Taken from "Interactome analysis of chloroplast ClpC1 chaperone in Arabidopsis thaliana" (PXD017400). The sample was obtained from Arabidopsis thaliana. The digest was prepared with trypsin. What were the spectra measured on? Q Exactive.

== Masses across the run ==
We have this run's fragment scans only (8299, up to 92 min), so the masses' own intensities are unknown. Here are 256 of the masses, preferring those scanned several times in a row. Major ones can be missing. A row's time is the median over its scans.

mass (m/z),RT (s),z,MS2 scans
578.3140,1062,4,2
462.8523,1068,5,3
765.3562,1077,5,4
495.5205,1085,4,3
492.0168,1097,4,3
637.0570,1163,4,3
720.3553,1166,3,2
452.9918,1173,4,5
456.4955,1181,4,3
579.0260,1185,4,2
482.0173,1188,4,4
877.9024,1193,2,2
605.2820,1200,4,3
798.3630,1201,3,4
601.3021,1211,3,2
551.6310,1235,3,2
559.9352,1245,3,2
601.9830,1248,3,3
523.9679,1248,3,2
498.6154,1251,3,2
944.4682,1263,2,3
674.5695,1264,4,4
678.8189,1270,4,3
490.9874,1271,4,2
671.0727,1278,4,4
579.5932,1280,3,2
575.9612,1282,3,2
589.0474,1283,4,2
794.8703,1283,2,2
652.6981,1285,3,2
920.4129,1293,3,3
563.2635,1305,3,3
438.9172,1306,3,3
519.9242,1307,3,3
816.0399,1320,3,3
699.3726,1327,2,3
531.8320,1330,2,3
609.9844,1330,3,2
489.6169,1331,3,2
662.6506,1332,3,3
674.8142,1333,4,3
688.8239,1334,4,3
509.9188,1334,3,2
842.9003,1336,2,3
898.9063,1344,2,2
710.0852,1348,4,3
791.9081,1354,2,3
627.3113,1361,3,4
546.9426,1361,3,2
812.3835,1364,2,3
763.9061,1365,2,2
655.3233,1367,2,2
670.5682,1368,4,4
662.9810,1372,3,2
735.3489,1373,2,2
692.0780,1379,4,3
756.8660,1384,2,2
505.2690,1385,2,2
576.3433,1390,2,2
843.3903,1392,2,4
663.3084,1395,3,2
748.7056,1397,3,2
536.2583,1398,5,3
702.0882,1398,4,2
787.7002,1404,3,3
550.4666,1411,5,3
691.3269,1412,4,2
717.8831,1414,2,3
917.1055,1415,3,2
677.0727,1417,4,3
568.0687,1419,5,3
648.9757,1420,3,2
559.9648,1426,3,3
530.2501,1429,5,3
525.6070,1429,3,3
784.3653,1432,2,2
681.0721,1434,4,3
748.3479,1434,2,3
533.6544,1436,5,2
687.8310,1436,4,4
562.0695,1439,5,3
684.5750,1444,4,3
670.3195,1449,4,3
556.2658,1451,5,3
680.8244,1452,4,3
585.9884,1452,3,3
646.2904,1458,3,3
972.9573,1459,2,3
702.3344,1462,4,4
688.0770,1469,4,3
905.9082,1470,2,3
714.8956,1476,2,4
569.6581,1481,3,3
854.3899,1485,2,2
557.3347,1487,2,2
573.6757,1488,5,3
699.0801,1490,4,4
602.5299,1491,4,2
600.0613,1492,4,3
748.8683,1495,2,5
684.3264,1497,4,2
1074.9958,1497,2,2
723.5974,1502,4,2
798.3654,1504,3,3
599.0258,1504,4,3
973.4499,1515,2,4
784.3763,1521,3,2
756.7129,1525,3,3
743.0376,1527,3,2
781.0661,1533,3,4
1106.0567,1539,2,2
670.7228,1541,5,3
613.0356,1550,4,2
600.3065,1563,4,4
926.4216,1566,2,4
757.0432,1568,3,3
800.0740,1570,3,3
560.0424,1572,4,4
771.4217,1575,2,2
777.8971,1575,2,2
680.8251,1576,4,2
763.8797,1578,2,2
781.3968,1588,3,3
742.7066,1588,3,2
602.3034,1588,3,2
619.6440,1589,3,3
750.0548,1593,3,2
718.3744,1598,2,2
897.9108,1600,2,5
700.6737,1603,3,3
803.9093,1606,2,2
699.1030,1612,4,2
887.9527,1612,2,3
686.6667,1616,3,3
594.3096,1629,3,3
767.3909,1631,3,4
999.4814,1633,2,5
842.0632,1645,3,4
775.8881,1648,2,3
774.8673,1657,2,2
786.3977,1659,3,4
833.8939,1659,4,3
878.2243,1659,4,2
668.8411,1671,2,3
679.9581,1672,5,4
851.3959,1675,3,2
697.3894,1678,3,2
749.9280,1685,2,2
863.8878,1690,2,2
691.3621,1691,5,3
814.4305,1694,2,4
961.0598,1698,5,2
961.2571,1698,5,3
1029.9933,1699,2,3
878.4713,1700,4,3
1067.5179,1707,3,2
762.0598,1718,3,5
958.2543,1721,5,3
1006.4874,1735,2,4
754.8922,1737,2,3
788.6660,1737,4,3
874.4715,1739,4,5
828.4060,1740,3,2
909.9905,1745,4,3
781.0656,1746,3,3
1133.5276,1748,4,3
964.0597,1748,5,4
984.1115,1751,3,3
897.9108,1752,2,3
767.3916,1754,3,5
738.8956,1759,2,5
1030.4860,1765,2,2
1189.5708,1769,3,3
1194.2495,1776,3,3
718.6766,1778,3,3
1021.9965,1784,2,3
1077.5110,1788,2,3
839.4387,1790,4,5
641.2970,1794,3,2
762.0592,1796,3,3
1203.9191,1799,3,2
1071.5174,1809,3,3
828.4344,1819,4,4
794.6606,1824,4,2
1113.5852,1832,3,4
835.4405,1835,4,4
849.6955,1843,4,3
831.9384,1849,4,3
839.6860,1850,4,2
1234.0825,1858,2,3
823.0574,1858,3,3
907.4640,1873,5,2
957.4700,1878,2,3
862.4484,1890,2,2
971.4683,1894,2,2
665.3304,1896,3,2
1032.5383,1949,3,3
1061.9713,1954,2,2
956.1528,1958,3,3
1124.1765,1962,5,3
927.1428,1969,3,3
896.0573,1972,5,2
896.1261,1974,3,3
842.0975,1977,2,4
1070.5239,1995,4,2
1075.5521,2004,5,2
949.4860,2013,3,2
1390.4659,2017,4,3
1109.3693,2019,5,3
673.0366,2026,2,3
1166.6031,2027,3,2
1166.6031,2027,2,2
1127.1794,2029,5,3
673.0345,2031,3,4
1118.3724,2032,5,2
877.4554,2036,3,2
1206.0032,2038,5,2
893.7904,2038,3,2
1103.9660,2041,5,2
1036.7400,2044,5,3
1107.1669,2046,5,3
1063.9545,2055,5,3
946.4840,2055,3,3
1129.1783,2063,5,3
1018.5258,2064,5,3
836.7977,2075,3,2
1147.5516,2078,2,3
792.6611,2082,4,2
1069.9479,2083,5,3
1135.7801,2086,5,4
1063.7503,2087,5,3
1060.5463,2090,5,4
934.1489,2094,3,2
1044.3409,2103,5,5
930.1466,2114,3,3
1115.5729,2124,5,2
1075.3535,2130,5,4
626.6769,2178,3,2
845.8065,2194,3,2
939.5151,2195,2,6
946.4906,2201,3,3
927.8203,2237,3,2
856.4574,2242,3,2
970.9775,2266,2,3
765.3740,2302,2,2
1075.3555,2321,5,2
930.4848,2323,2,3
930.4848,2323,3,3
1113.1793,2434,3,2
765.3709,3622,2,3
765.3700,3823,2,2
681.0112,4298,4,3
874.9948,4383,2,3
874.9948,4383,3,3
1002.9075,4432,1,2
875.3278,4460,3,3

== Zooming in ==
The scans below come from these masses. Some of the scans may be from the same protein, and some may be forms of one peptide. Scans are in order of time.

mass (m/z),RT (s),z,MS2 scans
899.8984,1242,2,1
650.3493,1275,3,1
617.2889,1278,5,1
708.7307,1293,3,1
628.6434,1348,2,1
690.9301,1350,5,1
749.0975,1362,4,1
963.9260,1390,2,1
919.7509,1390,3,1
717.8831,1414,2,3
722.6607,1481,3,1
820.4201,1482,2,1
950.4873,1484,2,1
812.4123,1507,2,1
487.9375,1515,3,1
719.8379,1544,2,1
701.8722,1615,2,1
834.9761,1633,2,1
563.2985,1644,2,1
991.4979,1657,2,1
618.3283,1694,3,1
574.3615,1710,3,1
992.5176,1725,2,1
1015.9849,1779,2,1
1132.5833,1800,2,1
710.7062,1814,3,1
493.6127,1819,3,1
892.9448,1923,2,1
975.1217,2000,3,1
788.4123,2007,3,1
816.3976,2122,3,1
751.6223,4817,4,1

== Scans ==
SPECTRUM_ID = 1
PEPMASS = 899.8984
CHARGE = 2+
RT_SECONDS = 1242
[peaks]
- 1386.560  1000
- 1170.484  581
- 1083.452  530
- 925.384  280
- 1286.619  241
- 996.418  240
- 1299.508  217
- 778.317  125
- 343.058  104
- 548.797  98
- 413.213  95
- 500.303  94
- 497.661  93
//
Best hit: VLAESESSAFE(+14.02)DQC(+57.02)GR (confidence 0.20); or VLAESESSAFED(+14.02)QC(+57.02)GR (confidence 0.15)
Fragment annotation for the first candidate: 778.317 [y6], 925.384 [y7 +F], 996.418 [y8 +A], 1083.452 [y9 +S], 1170.484 [y10 +S], 1386.560 [y12 +SE]

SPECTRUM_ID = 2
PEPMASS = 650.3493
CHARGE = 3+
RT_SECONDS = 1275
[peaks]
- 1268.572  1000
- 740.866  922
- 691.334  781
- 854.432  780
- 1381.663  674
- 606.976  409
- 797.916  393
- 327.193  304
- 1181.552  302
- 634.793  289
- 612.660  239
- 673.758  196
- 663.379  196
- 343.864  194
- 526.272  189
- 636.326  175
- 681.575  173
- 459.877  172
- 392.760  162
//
Best hit: IKNIVISFEEQKEESR (confidence 0.90)
Fragment annotation: 1181.552 [y9], 1268.572 [y10 +S], 634.793 [y10(2+)], 1381.663 [y11 +I], 691.334 [y11(2+)], 740.866 [y12(2+) +V], 854.432 [y14(2+) +NI], 612.660 [y15(3+) +K]

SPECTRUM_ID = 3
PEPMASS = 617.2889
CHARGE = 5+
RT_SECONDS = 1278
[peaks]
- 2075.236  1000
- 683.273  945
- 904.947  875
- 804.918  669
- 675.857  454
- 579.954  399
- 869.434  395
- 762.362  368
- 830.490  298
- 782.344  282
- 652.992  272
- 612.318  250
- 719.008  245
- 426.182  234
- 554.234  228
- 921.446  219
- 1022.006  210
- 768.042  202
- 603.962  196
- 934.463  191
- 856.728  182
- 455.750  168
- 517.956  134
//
Best hit: SHNSQEVEESFAEEEFRHPTVHSIEK (confidence 0.90)
Fragment annotation: 455.750 [y8(2+)], 675.857 [y11(2+) +FRH], 804.918 [y13(2+) +EE], 869.434 [y14(2+) +E], 579.954 [y14(3+)], 904.947 [y15(2+) +A], 1022.006 [y17(2+) +SF], 554.234 [b5], 683.273 [b6 +E], 782.344 [b7 +V]

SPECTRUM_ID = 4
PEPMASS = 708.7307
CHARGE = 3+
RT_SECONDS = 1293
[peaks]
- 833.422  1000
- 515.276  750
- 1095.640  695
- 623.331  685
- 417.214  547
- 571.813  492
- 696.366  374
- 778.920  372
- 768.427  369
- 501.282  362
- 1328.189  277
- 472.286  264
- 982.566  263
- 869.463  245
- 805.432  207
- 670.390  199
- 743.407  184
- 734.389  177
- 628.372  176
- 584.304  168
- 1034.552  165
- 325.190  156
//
Best hit: RIAPEEHPVLLTEAPLNPK (confidence 0.90)
Fragment annotation: 768.427 [y7], 869.463 [y8 +T], 982.566 [y9 +L], 1095.640 [y10 +L], 696.366 [b6], 833.422 [b7 +H], 417.214 [b7(2+)], 515.276 [b9(2+) +PV], 571.813 [b10(2+) +L], 628.372 [b11(2+) +L], 743.407 [b13(2+) +TE], 778.920 [b14(2+) +A], 734.389 [b13-H2O(2+)], 805.432 [a7]

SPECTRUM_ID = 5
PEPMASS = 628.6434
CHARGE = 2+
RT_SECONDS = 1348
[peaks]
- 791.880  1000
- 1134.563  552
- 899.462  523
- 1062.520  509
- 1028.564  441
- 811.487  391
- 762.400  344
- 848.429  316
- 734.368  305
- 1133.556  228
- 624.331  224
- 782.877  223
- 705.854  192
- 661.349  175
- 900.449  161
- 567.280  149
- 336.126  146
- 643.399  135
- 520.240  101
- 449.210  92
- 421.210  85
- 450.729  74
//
Best hit: no confident match

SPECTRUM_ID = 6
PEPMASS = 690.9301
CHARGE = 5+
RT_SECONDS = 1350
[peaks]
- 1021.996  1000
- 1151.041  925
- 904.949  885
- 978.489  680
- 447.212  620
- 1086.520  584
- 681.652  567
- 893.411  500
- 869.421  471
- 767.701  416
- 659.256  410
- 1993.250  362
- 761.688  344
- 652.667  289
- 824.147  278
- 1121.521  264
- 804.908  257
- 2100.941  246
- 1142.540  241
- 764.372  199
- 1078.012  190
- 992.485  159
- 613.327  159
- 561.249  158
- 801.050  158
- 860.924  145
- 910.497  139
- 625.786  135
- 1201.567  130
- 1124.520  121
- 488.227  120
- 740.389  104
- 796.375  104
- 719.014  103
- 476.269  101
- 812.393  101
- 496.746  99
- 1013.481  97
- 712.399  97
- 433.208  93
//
Against scan 3, this peptide measures about 368.21 Da heavier. Shared peaks include that scan's y13(2+), y14(2+), y15(2+) and y17(2+).
Best hit: SAPLSHNSQEVEESFAEEEFRHPTVHSIEK (confidence 0.90)
Fragment annotation: 476.269 [y4], 613.327 [y5 +H], 712.399 [y6 +V], 910.497 [y8 +PT], 740.389 [y12(2+)], 804.908 [y13(2+) +E], 869.421 [y14(2+) +E], 904.949 [y15(2+) +A], 978.489 [y16(2+) +F], 652.667 [y16(3+)], 1021.996 [y17(2+) +S], 1086.520 [y18(2+) +E], 1151.041 [y19(2+) +E], 767.701 [y19(3+)], 860.924 [y14-NH3(2+)], 1013.481 [y17-NH3(2+)], 1078.012 [y18-NH3(2+)], 1142.540 [y19-NH3(2+)]

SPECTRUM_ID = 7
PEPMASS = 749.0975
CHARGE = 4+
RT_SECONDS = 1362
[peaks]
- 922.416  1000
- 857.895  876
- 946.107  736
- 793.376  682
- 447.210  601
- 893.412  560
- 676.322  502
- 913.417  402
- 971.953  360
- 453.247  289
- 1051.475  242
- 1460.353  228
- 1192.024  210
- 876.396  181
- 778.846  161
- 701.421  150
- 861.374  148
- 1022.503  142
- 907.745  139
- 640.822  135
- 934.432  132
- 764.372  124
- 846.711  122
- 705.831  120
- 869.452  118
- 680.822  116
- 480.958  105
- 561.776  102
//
Relative to scan 6, this peptide measures about 457.25 Da lighter. Shifted by that mass, divided by the ion's charge: scan 6's y8 to 453.247 (y4 here), y15(2+) to 676.322 (y11(2+) here), y17(2+) to 793.376 (y13(2+) here), y18(2+) to 857.895 (y14(2+) here), y19(2+) to 922.416 (y15(2+) here).
Best hit: SAPLSHNSQEVEESFAEEEFRHPTVH (confidence 0.90)
Fragment annotation: 453.247 [y4], 1022.503 [y8], 676.322 [y11(2+) +AEE], 793.376 [y13(2+) +SF], 857.895 [y14(2+) +E], 922.416 [y15(2+) +E], 971.953 [y16(2+) +V], 846.711 [y21(3+)], 913.417 [y23(3+) +LS], 1051.475 [b10], 1192.024 [y20-H2O(2+)]

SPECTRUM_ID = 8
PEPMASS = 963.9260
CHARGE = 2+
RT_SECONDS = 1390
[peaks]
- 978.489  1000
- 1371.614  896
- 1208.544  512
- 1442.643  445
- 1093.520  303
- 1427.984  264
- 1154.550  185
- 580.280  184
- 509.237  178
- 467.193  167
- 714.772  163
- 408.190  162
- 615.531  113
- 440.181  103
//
Best hit: AYSYAYDDPTSIATC(+71.04)SK (confidence 0.70)
Fragment annotation: 408.190 [y3 +C(+71.04)SK], 509.237 [y4 +T], 580.280 [y5 +A], 978.489 [y9], 1093.520 [y10 +D], 1208.544 [y11 +D], 1371.614 [y12 +Y], 1442.643 [y13 +A], 467.193 [b4-H2O]

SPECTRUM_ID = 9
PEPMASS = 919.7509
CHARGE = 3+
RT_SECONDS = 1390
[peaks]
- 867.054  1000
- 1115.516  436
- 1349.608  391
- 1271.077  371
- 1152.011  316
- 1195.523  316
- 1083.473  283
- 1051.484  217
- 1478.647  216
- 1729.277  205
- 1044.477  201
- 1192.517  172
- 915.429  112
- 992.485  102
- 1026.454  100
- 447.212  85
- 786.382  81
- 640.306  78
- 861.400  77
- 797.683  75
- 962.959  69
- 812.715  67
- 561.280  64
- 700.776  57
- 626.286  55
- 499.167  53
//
Best hit: SAPLSHNSQEVEESFAEEEFRHPT (confidence 0.90)
Fragment annotation: 786.382 [y6], 915.429 [y7 +E], 1044.477 [y8 +E], 1115.516 [y9 +A], 1349.608 [y11 +SF], 1478.647 [y12 +E], 1051.484 [b10], 640.306 [b12(2+) +VE], 1271.077 [b22(2+)], 1026.454 [y8-H2O]

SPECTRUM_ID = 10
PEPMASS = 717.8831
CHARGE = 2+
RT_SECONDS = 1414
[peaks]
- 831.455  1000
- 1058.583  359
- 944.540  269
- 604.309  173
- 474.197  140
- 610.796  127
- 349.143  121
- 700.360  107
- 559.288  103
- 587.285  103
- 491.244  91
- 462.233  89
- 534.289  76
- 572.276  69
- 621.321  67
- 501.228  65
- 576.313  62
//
Best hit: AASFNIIPSSTGAAK (confidence 0.90)
Fragment annotation: 534.289 [y6], 621.321 [y7 +S], 831.455 [y9 +IP], 944.540 [y10 +I], 1058.583 [y11 +N], 604.309 [b6], 474.197 [b5-NH3], 587.285 [b6-NH3], 700.360 [b7-NH3], 576.313 [a6], 462.233 [internal SFNI], 501.228 [internal PSSTGA]

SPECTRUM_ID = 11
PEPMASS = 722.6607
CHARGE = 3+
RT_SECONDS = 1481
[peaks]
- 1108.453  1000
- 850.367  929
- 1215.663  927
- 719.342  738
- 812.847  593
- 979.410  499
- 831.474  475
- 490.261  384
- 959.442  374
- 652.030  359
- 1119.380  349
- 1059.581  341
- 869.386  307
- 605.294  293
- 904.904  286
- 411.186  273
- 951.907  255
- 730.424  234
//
Best hit: EVEAIKD(+14.02)C(+57.02)VEEMNDTVDR (confidence 0.45); or EVEAIK(+14.02)DC(+57.02)VEEMNDTVDR (confidence 0.45)
Fragment annotation for the first candidate: 490.261 [y4], 605.294 [y5 +D], 850.367 [y7 +MN], 979.410 [y8 +E], 1108.453 [y9 +E], 812.847 [y13(2+)], 869.386 [y14(2+) +I], 904.904 [y15(2+) +A], 959.442 [b8], 411.186 [b4-H2O]

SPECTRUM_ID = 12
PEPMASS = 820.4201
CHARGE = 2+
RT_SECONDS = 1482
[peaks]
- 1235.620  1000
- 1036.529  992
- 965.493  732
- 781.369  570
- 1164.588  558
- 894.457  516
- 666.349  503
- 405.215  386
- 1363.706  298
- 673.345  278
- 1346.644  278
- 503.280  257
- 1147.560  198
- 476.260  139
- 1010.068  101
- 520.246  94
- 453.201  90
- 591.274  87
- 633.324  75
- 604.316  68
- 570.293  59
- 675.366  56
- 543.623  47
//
Best hit: YLQAQAAIDYGIADK (confidence 0.99)
Fragment annotation: 503.280 [y5], 666.349 [y6 +Y], 781.369 [y7 +D], 894.457 [y8 +I], 965.493 [y9 +A], 1036.529 [y10 +A], 1164.588 [y11 +Q], 1235.620 [y12 +A], 1363.706 [y13 +Q], 405.215 [b3 +YLQ], 476.260 [b4 +A], 604.316 [b5 +Q], 1147.560 [y11-NH3], 1346.644 [y13-NH3], 673.345 [y13-H2O(2+)]

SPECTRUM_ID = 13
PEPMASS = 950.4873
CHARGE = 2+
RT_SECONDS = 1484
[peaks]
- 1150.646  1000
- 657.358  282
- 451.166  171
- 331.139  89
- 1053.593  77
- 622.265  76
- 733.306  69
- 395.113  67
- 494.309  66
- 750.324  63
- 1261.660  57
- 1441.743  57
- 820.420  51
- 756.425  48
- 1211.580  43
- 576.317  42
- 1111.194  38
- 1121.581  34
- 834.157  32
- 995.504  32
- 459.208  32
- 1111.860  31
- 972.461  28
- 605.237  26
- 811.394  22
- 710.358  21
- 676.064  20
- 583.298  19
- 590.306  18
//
Best hit: C(+71.04)GINYQPPTVVPGGDLAK (confidence 0.35)
Fragment annotation: 657.358 [y7], 756.425 [y8 +V], 1053.593 [y11 +PTV], 1150.646 [y12 +P], 622.265 [b5], 750.324 [b6 +Q], 605.237 [b5-NH3]

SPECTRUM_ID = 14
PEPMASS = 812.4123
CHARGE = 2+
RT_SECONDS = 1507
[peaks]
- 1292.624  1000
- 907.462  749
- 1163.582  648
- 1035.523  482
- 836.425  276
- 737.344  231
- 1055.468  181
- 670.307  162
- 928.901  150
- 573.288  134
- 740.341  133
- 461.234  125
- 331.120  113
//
Best hit: FAIEQQAVNEATFR (confidence 0.90)
Fragment annotation: 836.425 [y7], 907.462 [y8 +A], 1035.523 [y9 +Q], 1163.582 [y10 +Q], 1292.624 [y11 +E], 461.234 [b4], 573.288 [y10-H2O(2+)]

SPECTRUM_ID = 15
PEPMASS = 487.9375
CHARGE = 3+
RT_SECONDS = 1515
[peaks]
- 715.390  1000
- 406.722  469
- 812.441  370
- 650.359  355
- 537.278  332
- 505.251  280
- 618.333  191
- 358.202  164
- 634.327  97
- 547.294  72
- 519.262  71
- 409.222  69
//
Best hit: AHSLQLPPLWSGR (confidence 0.99)
Fragment annotation: 505.251 [y4], 618.333 [y5 +L], 715.390 [y6 +P], 358.202 [y6(2+)], 812.441 [y7 +P], 406.722 [y7(2+)], 409.222 [b4], 537.278 [b5 +Q], 650.359 [b6 +L], 519.262 [b5-H2O]

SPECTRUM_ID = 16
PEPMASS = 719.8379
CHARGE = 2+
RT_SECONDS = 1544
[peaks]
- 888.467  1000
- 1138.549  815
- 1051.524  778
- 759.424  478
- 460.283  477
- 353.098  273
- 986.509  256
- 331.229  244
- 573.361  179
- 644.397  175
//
Best hit: GNESYEDAIEALK (confidence 0.99)
Fragment annotation: 331.229 [y3 +ALK], 460.283 [y4 +E], 573.361 [y5 +I], 644.397 [y6 +A], 759.424 [y7 +D], 888.467 [y8 +E], 1051.524 [y9 +Y], 1138.549 [y10 +S]

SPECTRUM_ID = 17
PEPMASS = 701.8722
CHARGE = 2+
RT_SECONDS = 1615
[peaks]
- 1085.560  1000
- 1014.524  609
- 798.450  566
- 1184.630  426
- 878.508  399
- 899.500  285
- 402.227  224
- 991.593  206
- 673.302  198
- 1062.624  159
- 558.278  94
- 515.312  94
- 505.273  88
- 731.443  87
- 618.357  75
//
Best hit: FAVADTPWISAPK (confidence 0.99)
Fragment annotation: 798.450 [y7], 899.500 [y8 +T], 1014.524 [y9 +D], 1085.560 [y10 +A], 1184.630 [y11 +V]
Further peaks fit a co-eluting peptide: VNQAIFLLTTGAR/2 at m/z 702.40, with 505.273 [y5], 618.357 [y6], 731.443 [y7], 878.508 [y8], 991.593 [y9], 1062.624 [y10]

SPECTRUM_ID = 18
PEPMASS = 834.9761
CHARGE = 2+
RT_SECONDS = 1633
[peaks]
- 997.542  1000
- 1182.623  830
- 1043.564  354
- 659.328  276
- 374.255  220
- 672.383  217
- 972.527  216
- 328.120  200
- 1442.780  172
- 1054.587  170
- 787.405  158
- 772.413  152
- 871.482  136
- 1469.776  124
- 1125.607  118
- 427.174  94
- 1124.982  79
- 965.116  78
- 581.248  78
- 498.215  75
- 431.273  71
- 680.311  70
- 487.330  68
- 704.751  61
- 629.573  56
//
Best hit: IIFIGQPIN(+0.98)AQVAQR (confidence 0.90)
Fragment annotation: 672.383 [y6], 787.405 [y7 +N(+0.98)], 997.542 [y9 +PI], 1125.607 [y10 +Q], 1182.623 [y11 +G], 1442.780 [y13 +FI], 487.330 [b4]

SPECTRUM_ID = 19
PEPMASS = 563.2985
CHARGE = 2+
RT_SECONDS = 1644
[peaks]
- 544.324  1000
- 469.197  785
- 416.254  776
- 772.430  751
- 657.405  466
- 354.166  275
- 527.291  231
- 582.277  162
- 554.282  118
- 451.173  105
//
Best hit: (-17.03)-QLEDLQIQR (confidence 0.99)
Fragment annotation: 416.254 [y3 +IQR], 544.324 [y4 +Q], 657.405 [y5 +L], 772.430 [y6 +D], 354.166 [b3 +(-17.03)-QLE], 469.197 [b4 +D], 582.277 [b5 +L], 527.291 [y4-NH3], 554.282 [precursor-H2O(2+)]

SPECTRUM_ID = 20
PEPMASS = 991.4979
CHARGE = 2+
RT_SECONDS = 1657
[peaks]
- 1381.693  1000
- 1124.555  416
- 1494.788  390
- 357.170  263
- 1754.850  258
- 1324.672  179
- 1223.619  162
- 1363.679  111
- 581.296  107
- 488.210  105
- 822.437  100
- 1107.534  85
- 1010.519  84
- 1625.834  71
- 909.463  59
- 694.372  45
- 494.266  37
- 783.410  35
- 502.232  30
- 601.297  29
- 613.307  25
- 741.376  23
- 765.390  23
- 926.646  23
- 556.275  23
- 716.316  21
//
Best hit: VQEMIGTVNTSGALSAFEK (confidence 0.99)
Fragment annotation: 494.266 [y4], 581.296 [y5 +S], 694.372 [y6 +L], 822.437 [y8 +GA], 909.463 [y9 +S], 1010.519 [y10 +T], 1124.555 [y11 +N], 1223.619 [y12 +V], 1324.672 [y13 +T], 1381.693 [y14 +G], 1494.788 [y15 +I], 1625.834 [y16 +M], 1754.850 [y17 +E], 357.170 [b3 +VQE], 488.210 [b4 +M], 601.297 [b5 +I], 1107.534 [y11-NH3], 1363.679 [y14-H2O], 502.232 [internal QEMI]

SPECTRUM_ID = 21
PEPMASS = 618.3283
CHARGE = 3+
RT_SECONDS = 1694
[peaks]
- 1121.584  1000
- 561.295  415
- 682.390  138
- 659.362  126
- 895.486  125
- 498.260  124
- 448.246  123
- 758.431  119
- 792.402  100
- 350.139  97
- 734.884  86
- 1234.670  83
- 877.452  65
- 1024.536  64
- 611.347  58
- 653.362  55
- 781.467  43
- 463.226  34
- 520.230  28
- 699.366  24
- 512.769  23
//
Best hit: VGIDYALPEHVNALWR (confidence 0.99)
Fragment annotation: 659.362 [y5], 758.431 [y6 +V], 895.486 [y7 +H], 448.246 [y7(2+)], 1024.536 [y8 +E], 512.769 [y8(2+)], 1121.584 [y9 +P], 561.295 [y9(2+)], 1234.670 [y10 +L], 653.362 [y11(2+) +A], 734.884 [y12(2+) +Y], 792.402 [y13(2+) +D], 877.452 [y15(2+) +GI], 463.226 [internal PEHV]

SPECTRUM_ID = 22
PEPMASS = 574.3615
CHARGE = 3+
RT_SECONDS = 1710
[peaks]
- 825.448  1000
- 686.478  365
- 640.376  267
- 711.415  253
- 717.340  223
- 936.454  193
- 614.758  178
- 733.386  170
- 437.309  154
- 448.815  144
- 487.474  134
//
Best hit: VRDLVGANPIILVITK (confidence 0.90)
Fragment annotation: 686.478 [y6], 448.815 [y8(2+) +PI], 640.376 [b6], 711.415 [b7 +A], 825.448 [b8 +N], 437.309 [internal PIIL]

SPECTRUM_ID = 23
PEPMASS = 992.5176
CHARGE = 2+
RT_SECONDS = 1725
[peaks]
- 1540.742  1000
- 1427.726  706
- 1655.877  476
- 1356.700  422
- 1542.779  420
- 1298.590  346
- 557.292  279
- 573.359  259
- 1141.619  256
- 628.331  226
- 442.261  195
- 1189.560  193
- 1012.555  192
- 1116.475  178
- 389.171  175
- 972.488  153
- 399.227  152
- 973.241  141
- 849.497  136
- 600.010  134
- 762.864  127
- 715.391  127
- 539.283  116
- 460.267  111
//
Best hit: AKELDANTEYYIELLAK (confidence 0.99)
Fragment annotation: 573.359 [y5], 849.497 [y7 +YI], 1012.555 [y8 +Y], 1141.619 [y9 +E], 1356.700 [y11 +NT], 1427.726 [y12 +A], 1542.779 [y13 +D], 1655.877 [y14 +L], 442.261 [b4], 557.292 [b5 +D], 628.331 [b6 +A], 1298.590 [b11], 1540.742 [b13 +IE], 539.283 [b5-H2O]

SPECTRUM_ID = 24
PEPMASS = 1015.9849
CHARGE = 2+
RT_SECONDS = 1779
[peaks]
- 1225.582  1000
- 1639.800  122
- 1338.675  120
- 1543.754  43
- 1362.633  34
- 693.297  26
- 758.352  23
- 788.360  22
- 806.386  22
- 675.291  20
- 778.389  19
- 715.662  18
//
Best hit: GGGYGPGFIPIQEYGSEFR (confidence 0.60)
Fragment annotation: 758.352 [y6], 1225.582 [y10], 1338.675 [y11 +I], 1639.800 [y14 +PGF], 693.297 [b8], 806.386 [b9 +I], 675.291 [b8-H2O], 788.360 [b9-H2O], 778.389 [a9]

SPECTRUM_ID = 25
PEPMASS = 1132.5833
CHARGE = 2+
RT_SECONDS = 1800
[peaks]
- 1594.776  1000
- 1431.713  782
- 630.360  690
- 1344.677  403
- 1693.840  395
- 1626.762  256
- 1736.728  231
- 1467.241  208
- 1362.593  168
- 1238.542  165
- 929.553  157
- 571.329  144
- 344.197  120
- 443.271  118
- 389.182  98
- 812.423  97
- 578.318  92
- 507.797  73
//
Best hit: AGVPVFVYSGDQDSVIPLTGSR (confidence 0.90)
Fragment annotation: 630.360 [y6], 929.553 [y9 +SVI], 1344.677 [y13], 1431.713 [y14 +S], 1594.776 [y15 +Y], 1693.840 [y16 +V], 571.329 [b6], 344.197 [internal PVF]

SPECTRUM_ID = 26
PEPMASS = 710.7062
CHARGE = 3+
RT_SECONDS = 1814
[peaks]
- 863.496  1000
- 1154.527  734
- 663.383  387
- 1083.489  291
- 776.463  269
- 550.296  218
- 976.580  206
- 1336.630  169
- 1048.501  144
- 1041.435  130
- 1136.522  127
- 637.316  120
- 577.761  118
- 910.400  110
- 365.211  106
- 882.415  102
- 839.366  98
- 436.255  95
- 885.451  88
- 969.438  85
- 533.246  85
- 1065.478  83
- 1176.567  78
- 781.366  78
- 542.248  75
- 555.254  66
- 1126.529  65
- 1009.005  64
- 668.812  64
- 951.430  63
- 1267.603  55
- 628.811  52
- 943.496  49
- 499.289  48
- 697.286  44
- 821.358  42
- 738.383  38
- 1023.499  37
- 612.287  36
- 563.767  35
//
Best hit: IMNVGHETSNALSLINAFAK (confidence 0.99)
Fragment annotation: 436.255 [y4], 550.296 [y5 +N], 663.383 [y6 +I], 776.463 [y7 +L], 863.496 [y8 +S], 976.580 [y9 +L], 943.496 [y18(2+)], 1009.005 [y19(2+) +M], 781.366 [b7], 882.415 [b8 +T], 969.438 [b9 +S], 1083.489 [b10 +N], 542.248 [b10(2+)], 1154.527 [b11 +A], 577.761 [b11(2+)], 1267.603 [b12 +L], 951.430 [b9-H2O], 1065.478 [b10-H2O], 533.246 [b10-H2O(2+)], 1136.522 [b11-H2O], 1336.630 [b13-H2O], 668.812 [b13-H2O(2+)], 1126.529 [a11]

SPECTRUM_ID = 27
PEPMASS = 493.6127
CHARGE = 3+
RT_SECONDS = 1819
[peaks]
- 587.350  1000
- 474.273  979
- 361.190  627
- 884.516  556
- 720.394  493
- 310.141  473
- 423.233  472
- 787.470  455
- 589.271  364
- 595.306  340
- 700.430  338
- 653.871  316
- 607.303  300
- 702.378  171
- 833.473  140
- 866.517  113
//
Best hit: TAPPDLPSLLLDAR (confidence 0.99)
Fragment annotation: 361.190 [y3 +DAR], 474.273 [y4 +L], 587.350 [y5 +L], 700.430 [y6 +L], 787.470 [y7 +S], 884.516 [y8 +P], 653.871 [y12(2+)], 595.306 [b6], 866.517 [y8-H2O], 310.141 [internal PPD], 607.303 [internal PPDLPS]

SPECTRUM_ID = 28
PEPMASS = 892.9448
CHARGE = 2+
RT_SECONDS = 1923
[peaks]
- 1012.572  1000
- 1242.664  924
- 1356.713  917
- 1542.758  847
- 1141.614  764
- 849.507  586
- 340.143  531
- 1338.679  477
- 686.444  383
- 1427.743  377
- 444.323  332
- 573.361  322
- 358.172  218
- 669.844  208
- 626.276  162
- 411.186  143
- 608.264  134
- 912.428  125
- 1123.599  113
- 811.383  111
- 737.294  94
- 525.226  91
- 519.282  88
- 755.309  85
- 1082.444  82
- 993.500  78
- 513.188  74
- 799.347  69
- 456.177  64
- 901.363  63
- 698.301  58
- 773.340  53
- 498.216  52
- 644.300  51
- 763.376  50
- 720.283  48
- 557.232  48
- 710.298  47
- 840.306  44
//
Against scan 23, this peptide measures about 199.15 Da lighter. Shared peaks include scan 23's y5, y7, y8, y9, y11, y12 and y13.
Best hit: ELDANTEYYIELLAK (confidence 0.90)
Fragment annotation: 444.323 [y4], 573.361 [y5 +E], 686.444 [y6 +I], 849.507 [y7 +Y], 1012.572 [y8 +Y], 1141.614 [y9 +E], 1242.664 [y10 +T], 1356.713 [y11 +N], 1427.743 [y12 +A], 1542.758 [y13 +D], 773.340 [b7], 1123.599 [y9-H2O], 1338.679 [y11-H2O], 669.844 [y11-H2O(2+)], 763.376 [y13-NH3(2+)], 411.186 [b4-H2O], 525.226 [b5-H2O], 626.276 [b6-H2O], 1082.444 [b9-NH3], 456.177 [internal EYY], 519.282 [internal YIEL]

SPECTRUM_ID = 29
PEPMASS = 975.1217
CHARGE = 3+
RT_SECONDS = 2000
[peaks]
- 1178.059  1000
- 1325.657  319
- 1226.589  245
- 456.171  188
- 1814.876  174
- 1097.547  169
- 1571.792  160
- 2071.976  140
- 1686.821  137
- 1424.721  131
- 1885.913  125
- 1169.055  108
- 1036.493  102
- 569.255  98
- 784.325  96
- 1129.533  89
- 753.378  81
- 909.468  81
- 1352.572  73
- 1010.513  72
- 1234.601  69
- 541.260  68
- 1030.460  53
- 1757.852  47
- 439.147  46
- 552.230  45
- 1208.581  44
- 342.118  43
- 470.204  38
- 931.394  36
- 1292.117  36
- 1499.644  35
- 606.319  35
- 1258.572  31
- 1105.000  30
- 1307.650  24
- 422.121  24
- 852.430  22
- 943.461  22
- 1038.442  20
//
Best hit: NPEDIPWGEAGADFVVESTGVFTDKDK (confidence 0.99)
Fragment annotation: 753.378 [y6], 909.468 [y8 +GV], 1010.513 [y9 +T], 1097.547 [y10 +S], 1226.589 [y11 +E], 1325.657 [y12 +V], 1424.721 [y13 +V], 1571.792 [y14 +F], 1686.821 [y15 +D], 1757.852 [y16 +A], 1814.876 [y17 +G], 1885.913 [y18 +A], 943.461 [y18(2+)], 2071.976 [y20 +GE], 1036.493 [y20(2+)], 1129.533 [y21(2+) +W], 1178.059 [y22(2+) +P], 1234.601 [y23(2+) +I], 1292.117 [y24(2+) +D], 456.171 [b4], 569.255 [b5 +I], 1038.442 [b9], 1352.572 [b13], 1499.644 [b14 +F], 1208.581 [y11-H2O], 1307.650 [y12-H2O], 1169.055 [y22-H2O(2+)], 439.147 [b4-NH3], 552.230 [b5-NH3], 541.260 [a5], 470.204 [internal PWGE]

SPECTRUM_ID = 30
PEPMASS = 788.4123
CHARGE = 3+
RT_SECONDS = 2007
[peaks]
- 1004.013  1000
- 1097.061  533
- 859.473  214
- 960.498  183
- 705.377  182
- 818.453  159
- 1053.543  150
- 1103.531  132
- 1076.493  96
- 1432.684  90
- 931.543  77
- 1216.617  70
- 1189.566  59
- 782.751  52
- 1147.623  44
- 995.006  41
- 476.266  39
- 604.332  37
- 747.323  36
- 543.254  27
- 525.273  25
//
Best hit: GLSVSSDTRAEISELITQLESK (confidence 0.99)
Fragment annotation: 476.266 [y4], 604.332 [y5 +Q], 705.377 [y6 +T], 818.453 [y7 +I], 931.543 [y8 +L], 1147.623 [y10 +SE], 859.473 [y15(2+)], 960.498 [y17(2+) +SD], 1004.013 [y18(2+) +S], 1053.543 [y19(2+) +V], 1097.061 [y20(2+) +S], 1103.531 [b11], 1216.617 [b12 +I], 1432.684 [b14 +SE], 995.006 [y18-H2O(2+)], 782.751 [precursor-NH3(3+)]

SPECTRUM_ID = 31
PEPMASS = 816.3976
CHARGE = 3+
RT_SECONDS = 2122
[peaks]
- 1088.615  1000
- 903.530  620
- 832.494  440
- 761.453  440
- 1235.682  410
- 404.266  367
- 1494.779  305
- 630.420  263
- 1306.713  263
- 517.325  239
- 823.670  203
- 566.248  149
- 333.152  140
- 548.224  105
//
Best hit: SDVYTINC(+57.02)GMAFGQAAMLLSLGK (confidence 0.90)
Fragment annotation: 517.325 [y5], 630.420 [y6 +L], 761.453 [y7 +M], 832.494 [y8 +A], 903.530 [y9 +A], 1088.615 [y11 +GQ], 1235.682 [y12 +F], 1306.713 [y13 +A], 1494.779 [y15 +GM], 566.248 [b5]

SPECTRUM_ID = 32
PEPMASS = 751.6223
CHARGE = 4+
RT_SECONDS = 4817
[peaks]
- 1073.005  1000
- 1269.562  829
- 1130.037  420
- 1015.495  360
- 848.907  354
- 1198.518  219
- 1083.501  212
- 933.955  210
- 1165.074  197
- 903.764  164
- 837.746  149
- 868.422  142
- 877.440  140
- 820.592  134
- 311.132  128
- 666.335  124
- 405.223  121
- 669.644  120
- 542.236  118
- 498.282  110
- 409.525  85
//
Best hit: YLQAQAAIDYGIADKIADSQDSSFEKR (confidence 0.90)
Fragment annotation: 868.422 [y7], 1083.501 [y9 +SQ], 1198.518 [y10 +D], 1269.562 [y11 +A], 848.907 [y15(2+)], 933.955 [y17(2+) +GI], 1015.495 [y18(2+) +Y], 1073.005 [y19(2+) +D], 1165.074 [y21(2+) +AI]

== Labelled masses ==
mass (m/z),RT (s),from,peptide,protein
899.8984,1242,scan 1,VLAESESSAFE(+14.02)DQC(+57.02)GR (only a guess),"BCA2, if the peptide is right"
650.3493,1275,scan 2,IKNIVISFEEQKEESR,rps15
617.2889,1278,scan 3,SHNSQEVEESFAEEEFRHPTVHSIEK,Flocculation protein (DUF1296) (Q0WUY5)
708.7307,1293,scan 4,RIAPEEHPVLLTEAPLNPK,ACT2 (or a close relative)
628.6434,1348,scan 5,unknown,-
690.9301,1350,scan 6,SAPLSHNSQEVEESFAEEEFRHPTVHSIEK,Flocculation protein (DUF1296) (Q0WUY5)
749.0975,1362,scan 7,SAPLSHNSQEVEESFAEEEFRHPTVH,Flocculation protein (DUF1296) (Q0WUY5)
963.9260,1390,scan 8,AYSYAYDDPTSIATC(+71.04)SK (uncertain),"At1g18250, if the peptide is right"
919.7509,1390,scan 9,SAPLSHNSQEVEESFAEEEFRHPT,Flocculation protein (DUF1296) (Q0WUY5)
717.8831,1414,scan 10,AASFNIIPSSTGAAK,GAPC2 (or a close relative)
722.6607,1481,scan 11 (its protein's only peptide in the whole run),EVEAIKD(+14.02)C(+57.02)VEEMNDTVDR (site uncertain),Ripening-related protein-like (Q8L8T0) (rests on one peptide)
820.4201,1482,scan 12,YLQAQAAIDYGIADK,CLPR1
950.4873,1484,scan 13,C(+71.04)GINYQPPTVVPGGDLAK (only a guess),"TUBA2 (or a close relative), if the peptide is right"
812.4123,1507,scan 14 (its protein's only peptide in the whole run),FAIEQQAVNEATFR,At1g56700 (Q9FXC0) (rests on one peptide)
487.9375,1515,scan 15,AHSLQLPPLWSGR,At1g18250
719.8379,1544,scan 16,GNESYEDAIEALK,BCA2
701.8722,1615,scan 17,FAVADTPWISAPK,MAG
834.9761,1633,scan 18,IIFIGQPIN(+0.98)AQVAQR,CLPP6
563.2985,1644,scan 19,(-17.03)-QLEDLQIQR,Flocculation protein (DUF1296) (Q0WUY5)
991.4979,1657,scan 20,VQEMIGTVNTSGALSAFEK,VIPP1
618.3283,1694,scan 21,VGIDYALPEHVNALWR,MAG
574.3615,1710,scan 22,VRDLVGANPIILVITK,NOA1
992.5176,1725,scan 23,AKELDANTEYYIELLAK,CLPR1
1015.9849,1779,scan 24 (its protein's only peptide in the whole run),GGGYGPGFIPIQEYGSEFR (uncertain),"OTU3, if the peptide is right (rests on one peptide)"
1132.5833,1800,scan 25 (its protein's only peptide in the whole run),AGVPVFVYSGDQDSVIPLTGSR,SCPL46 (rests on one peptide)
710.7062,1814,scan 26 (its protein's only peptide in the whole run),IMNVGHETSNALSLINAFAK,Ripening-related protein-like (Q8L8T0) (rests on one peptide)
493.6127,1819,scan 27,TAPPDLPSLLLDAR,CLPR1
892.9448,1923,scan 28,ELDANTEYYIELLAK,CLPR1
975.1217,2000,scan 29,NPEDIPWGEAGADFVVESTGVFTDKDK,GAPC2
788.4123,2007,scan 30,GLSVSSDTRAEISELITQLESK,PAP1
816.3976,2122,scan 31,SDVYTINC(+57.02)GMAFGQAAMLLSLGK,CLPR1
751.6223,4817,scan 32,YLQAQAAIDYGIADKIADSQDSSFEKR,CLPR1

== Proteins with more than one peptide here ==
- Scans 3, 6, 7, 9 and 19: 5 peptides of Flocculation protein (DUF1296) (At3g07660, Q0WUY5). These scans cover residues 358-366 and 410-439 of its 841 residues.
- Scans 10 and 29: 2 peptides of Glyceraldehyde-3-phosphate dehydrogenase GAPC2, cytosolic (GAPC2, Q9FX54). These scans cover residues 85-111 and 205-219 of its 338 residues. 1 of the peptides could also come from a close relative.
- Scans 11 and 26: 2 peptides of Ripening-related protein-like (Q8L8T0). These scans cover residues 102-119 and 181-200 of its 202 residues.
- Scans 12, 23, 27, 28, 31 and 32: 6 peptides of ATP-dependent Clp protease proteolytic subunit-related protein 1, chloroplastic (CLPR1, Q9XJ35). These scans cover residues 167-180, 247-269, 302-318 and 336-362 of its 387 residues.
- Scans 17 and 21: 2 peptides of DNA-3-methyladenine glycosylase (MAG, Q39147). These scans cover residues 220-248 of its 254 residues.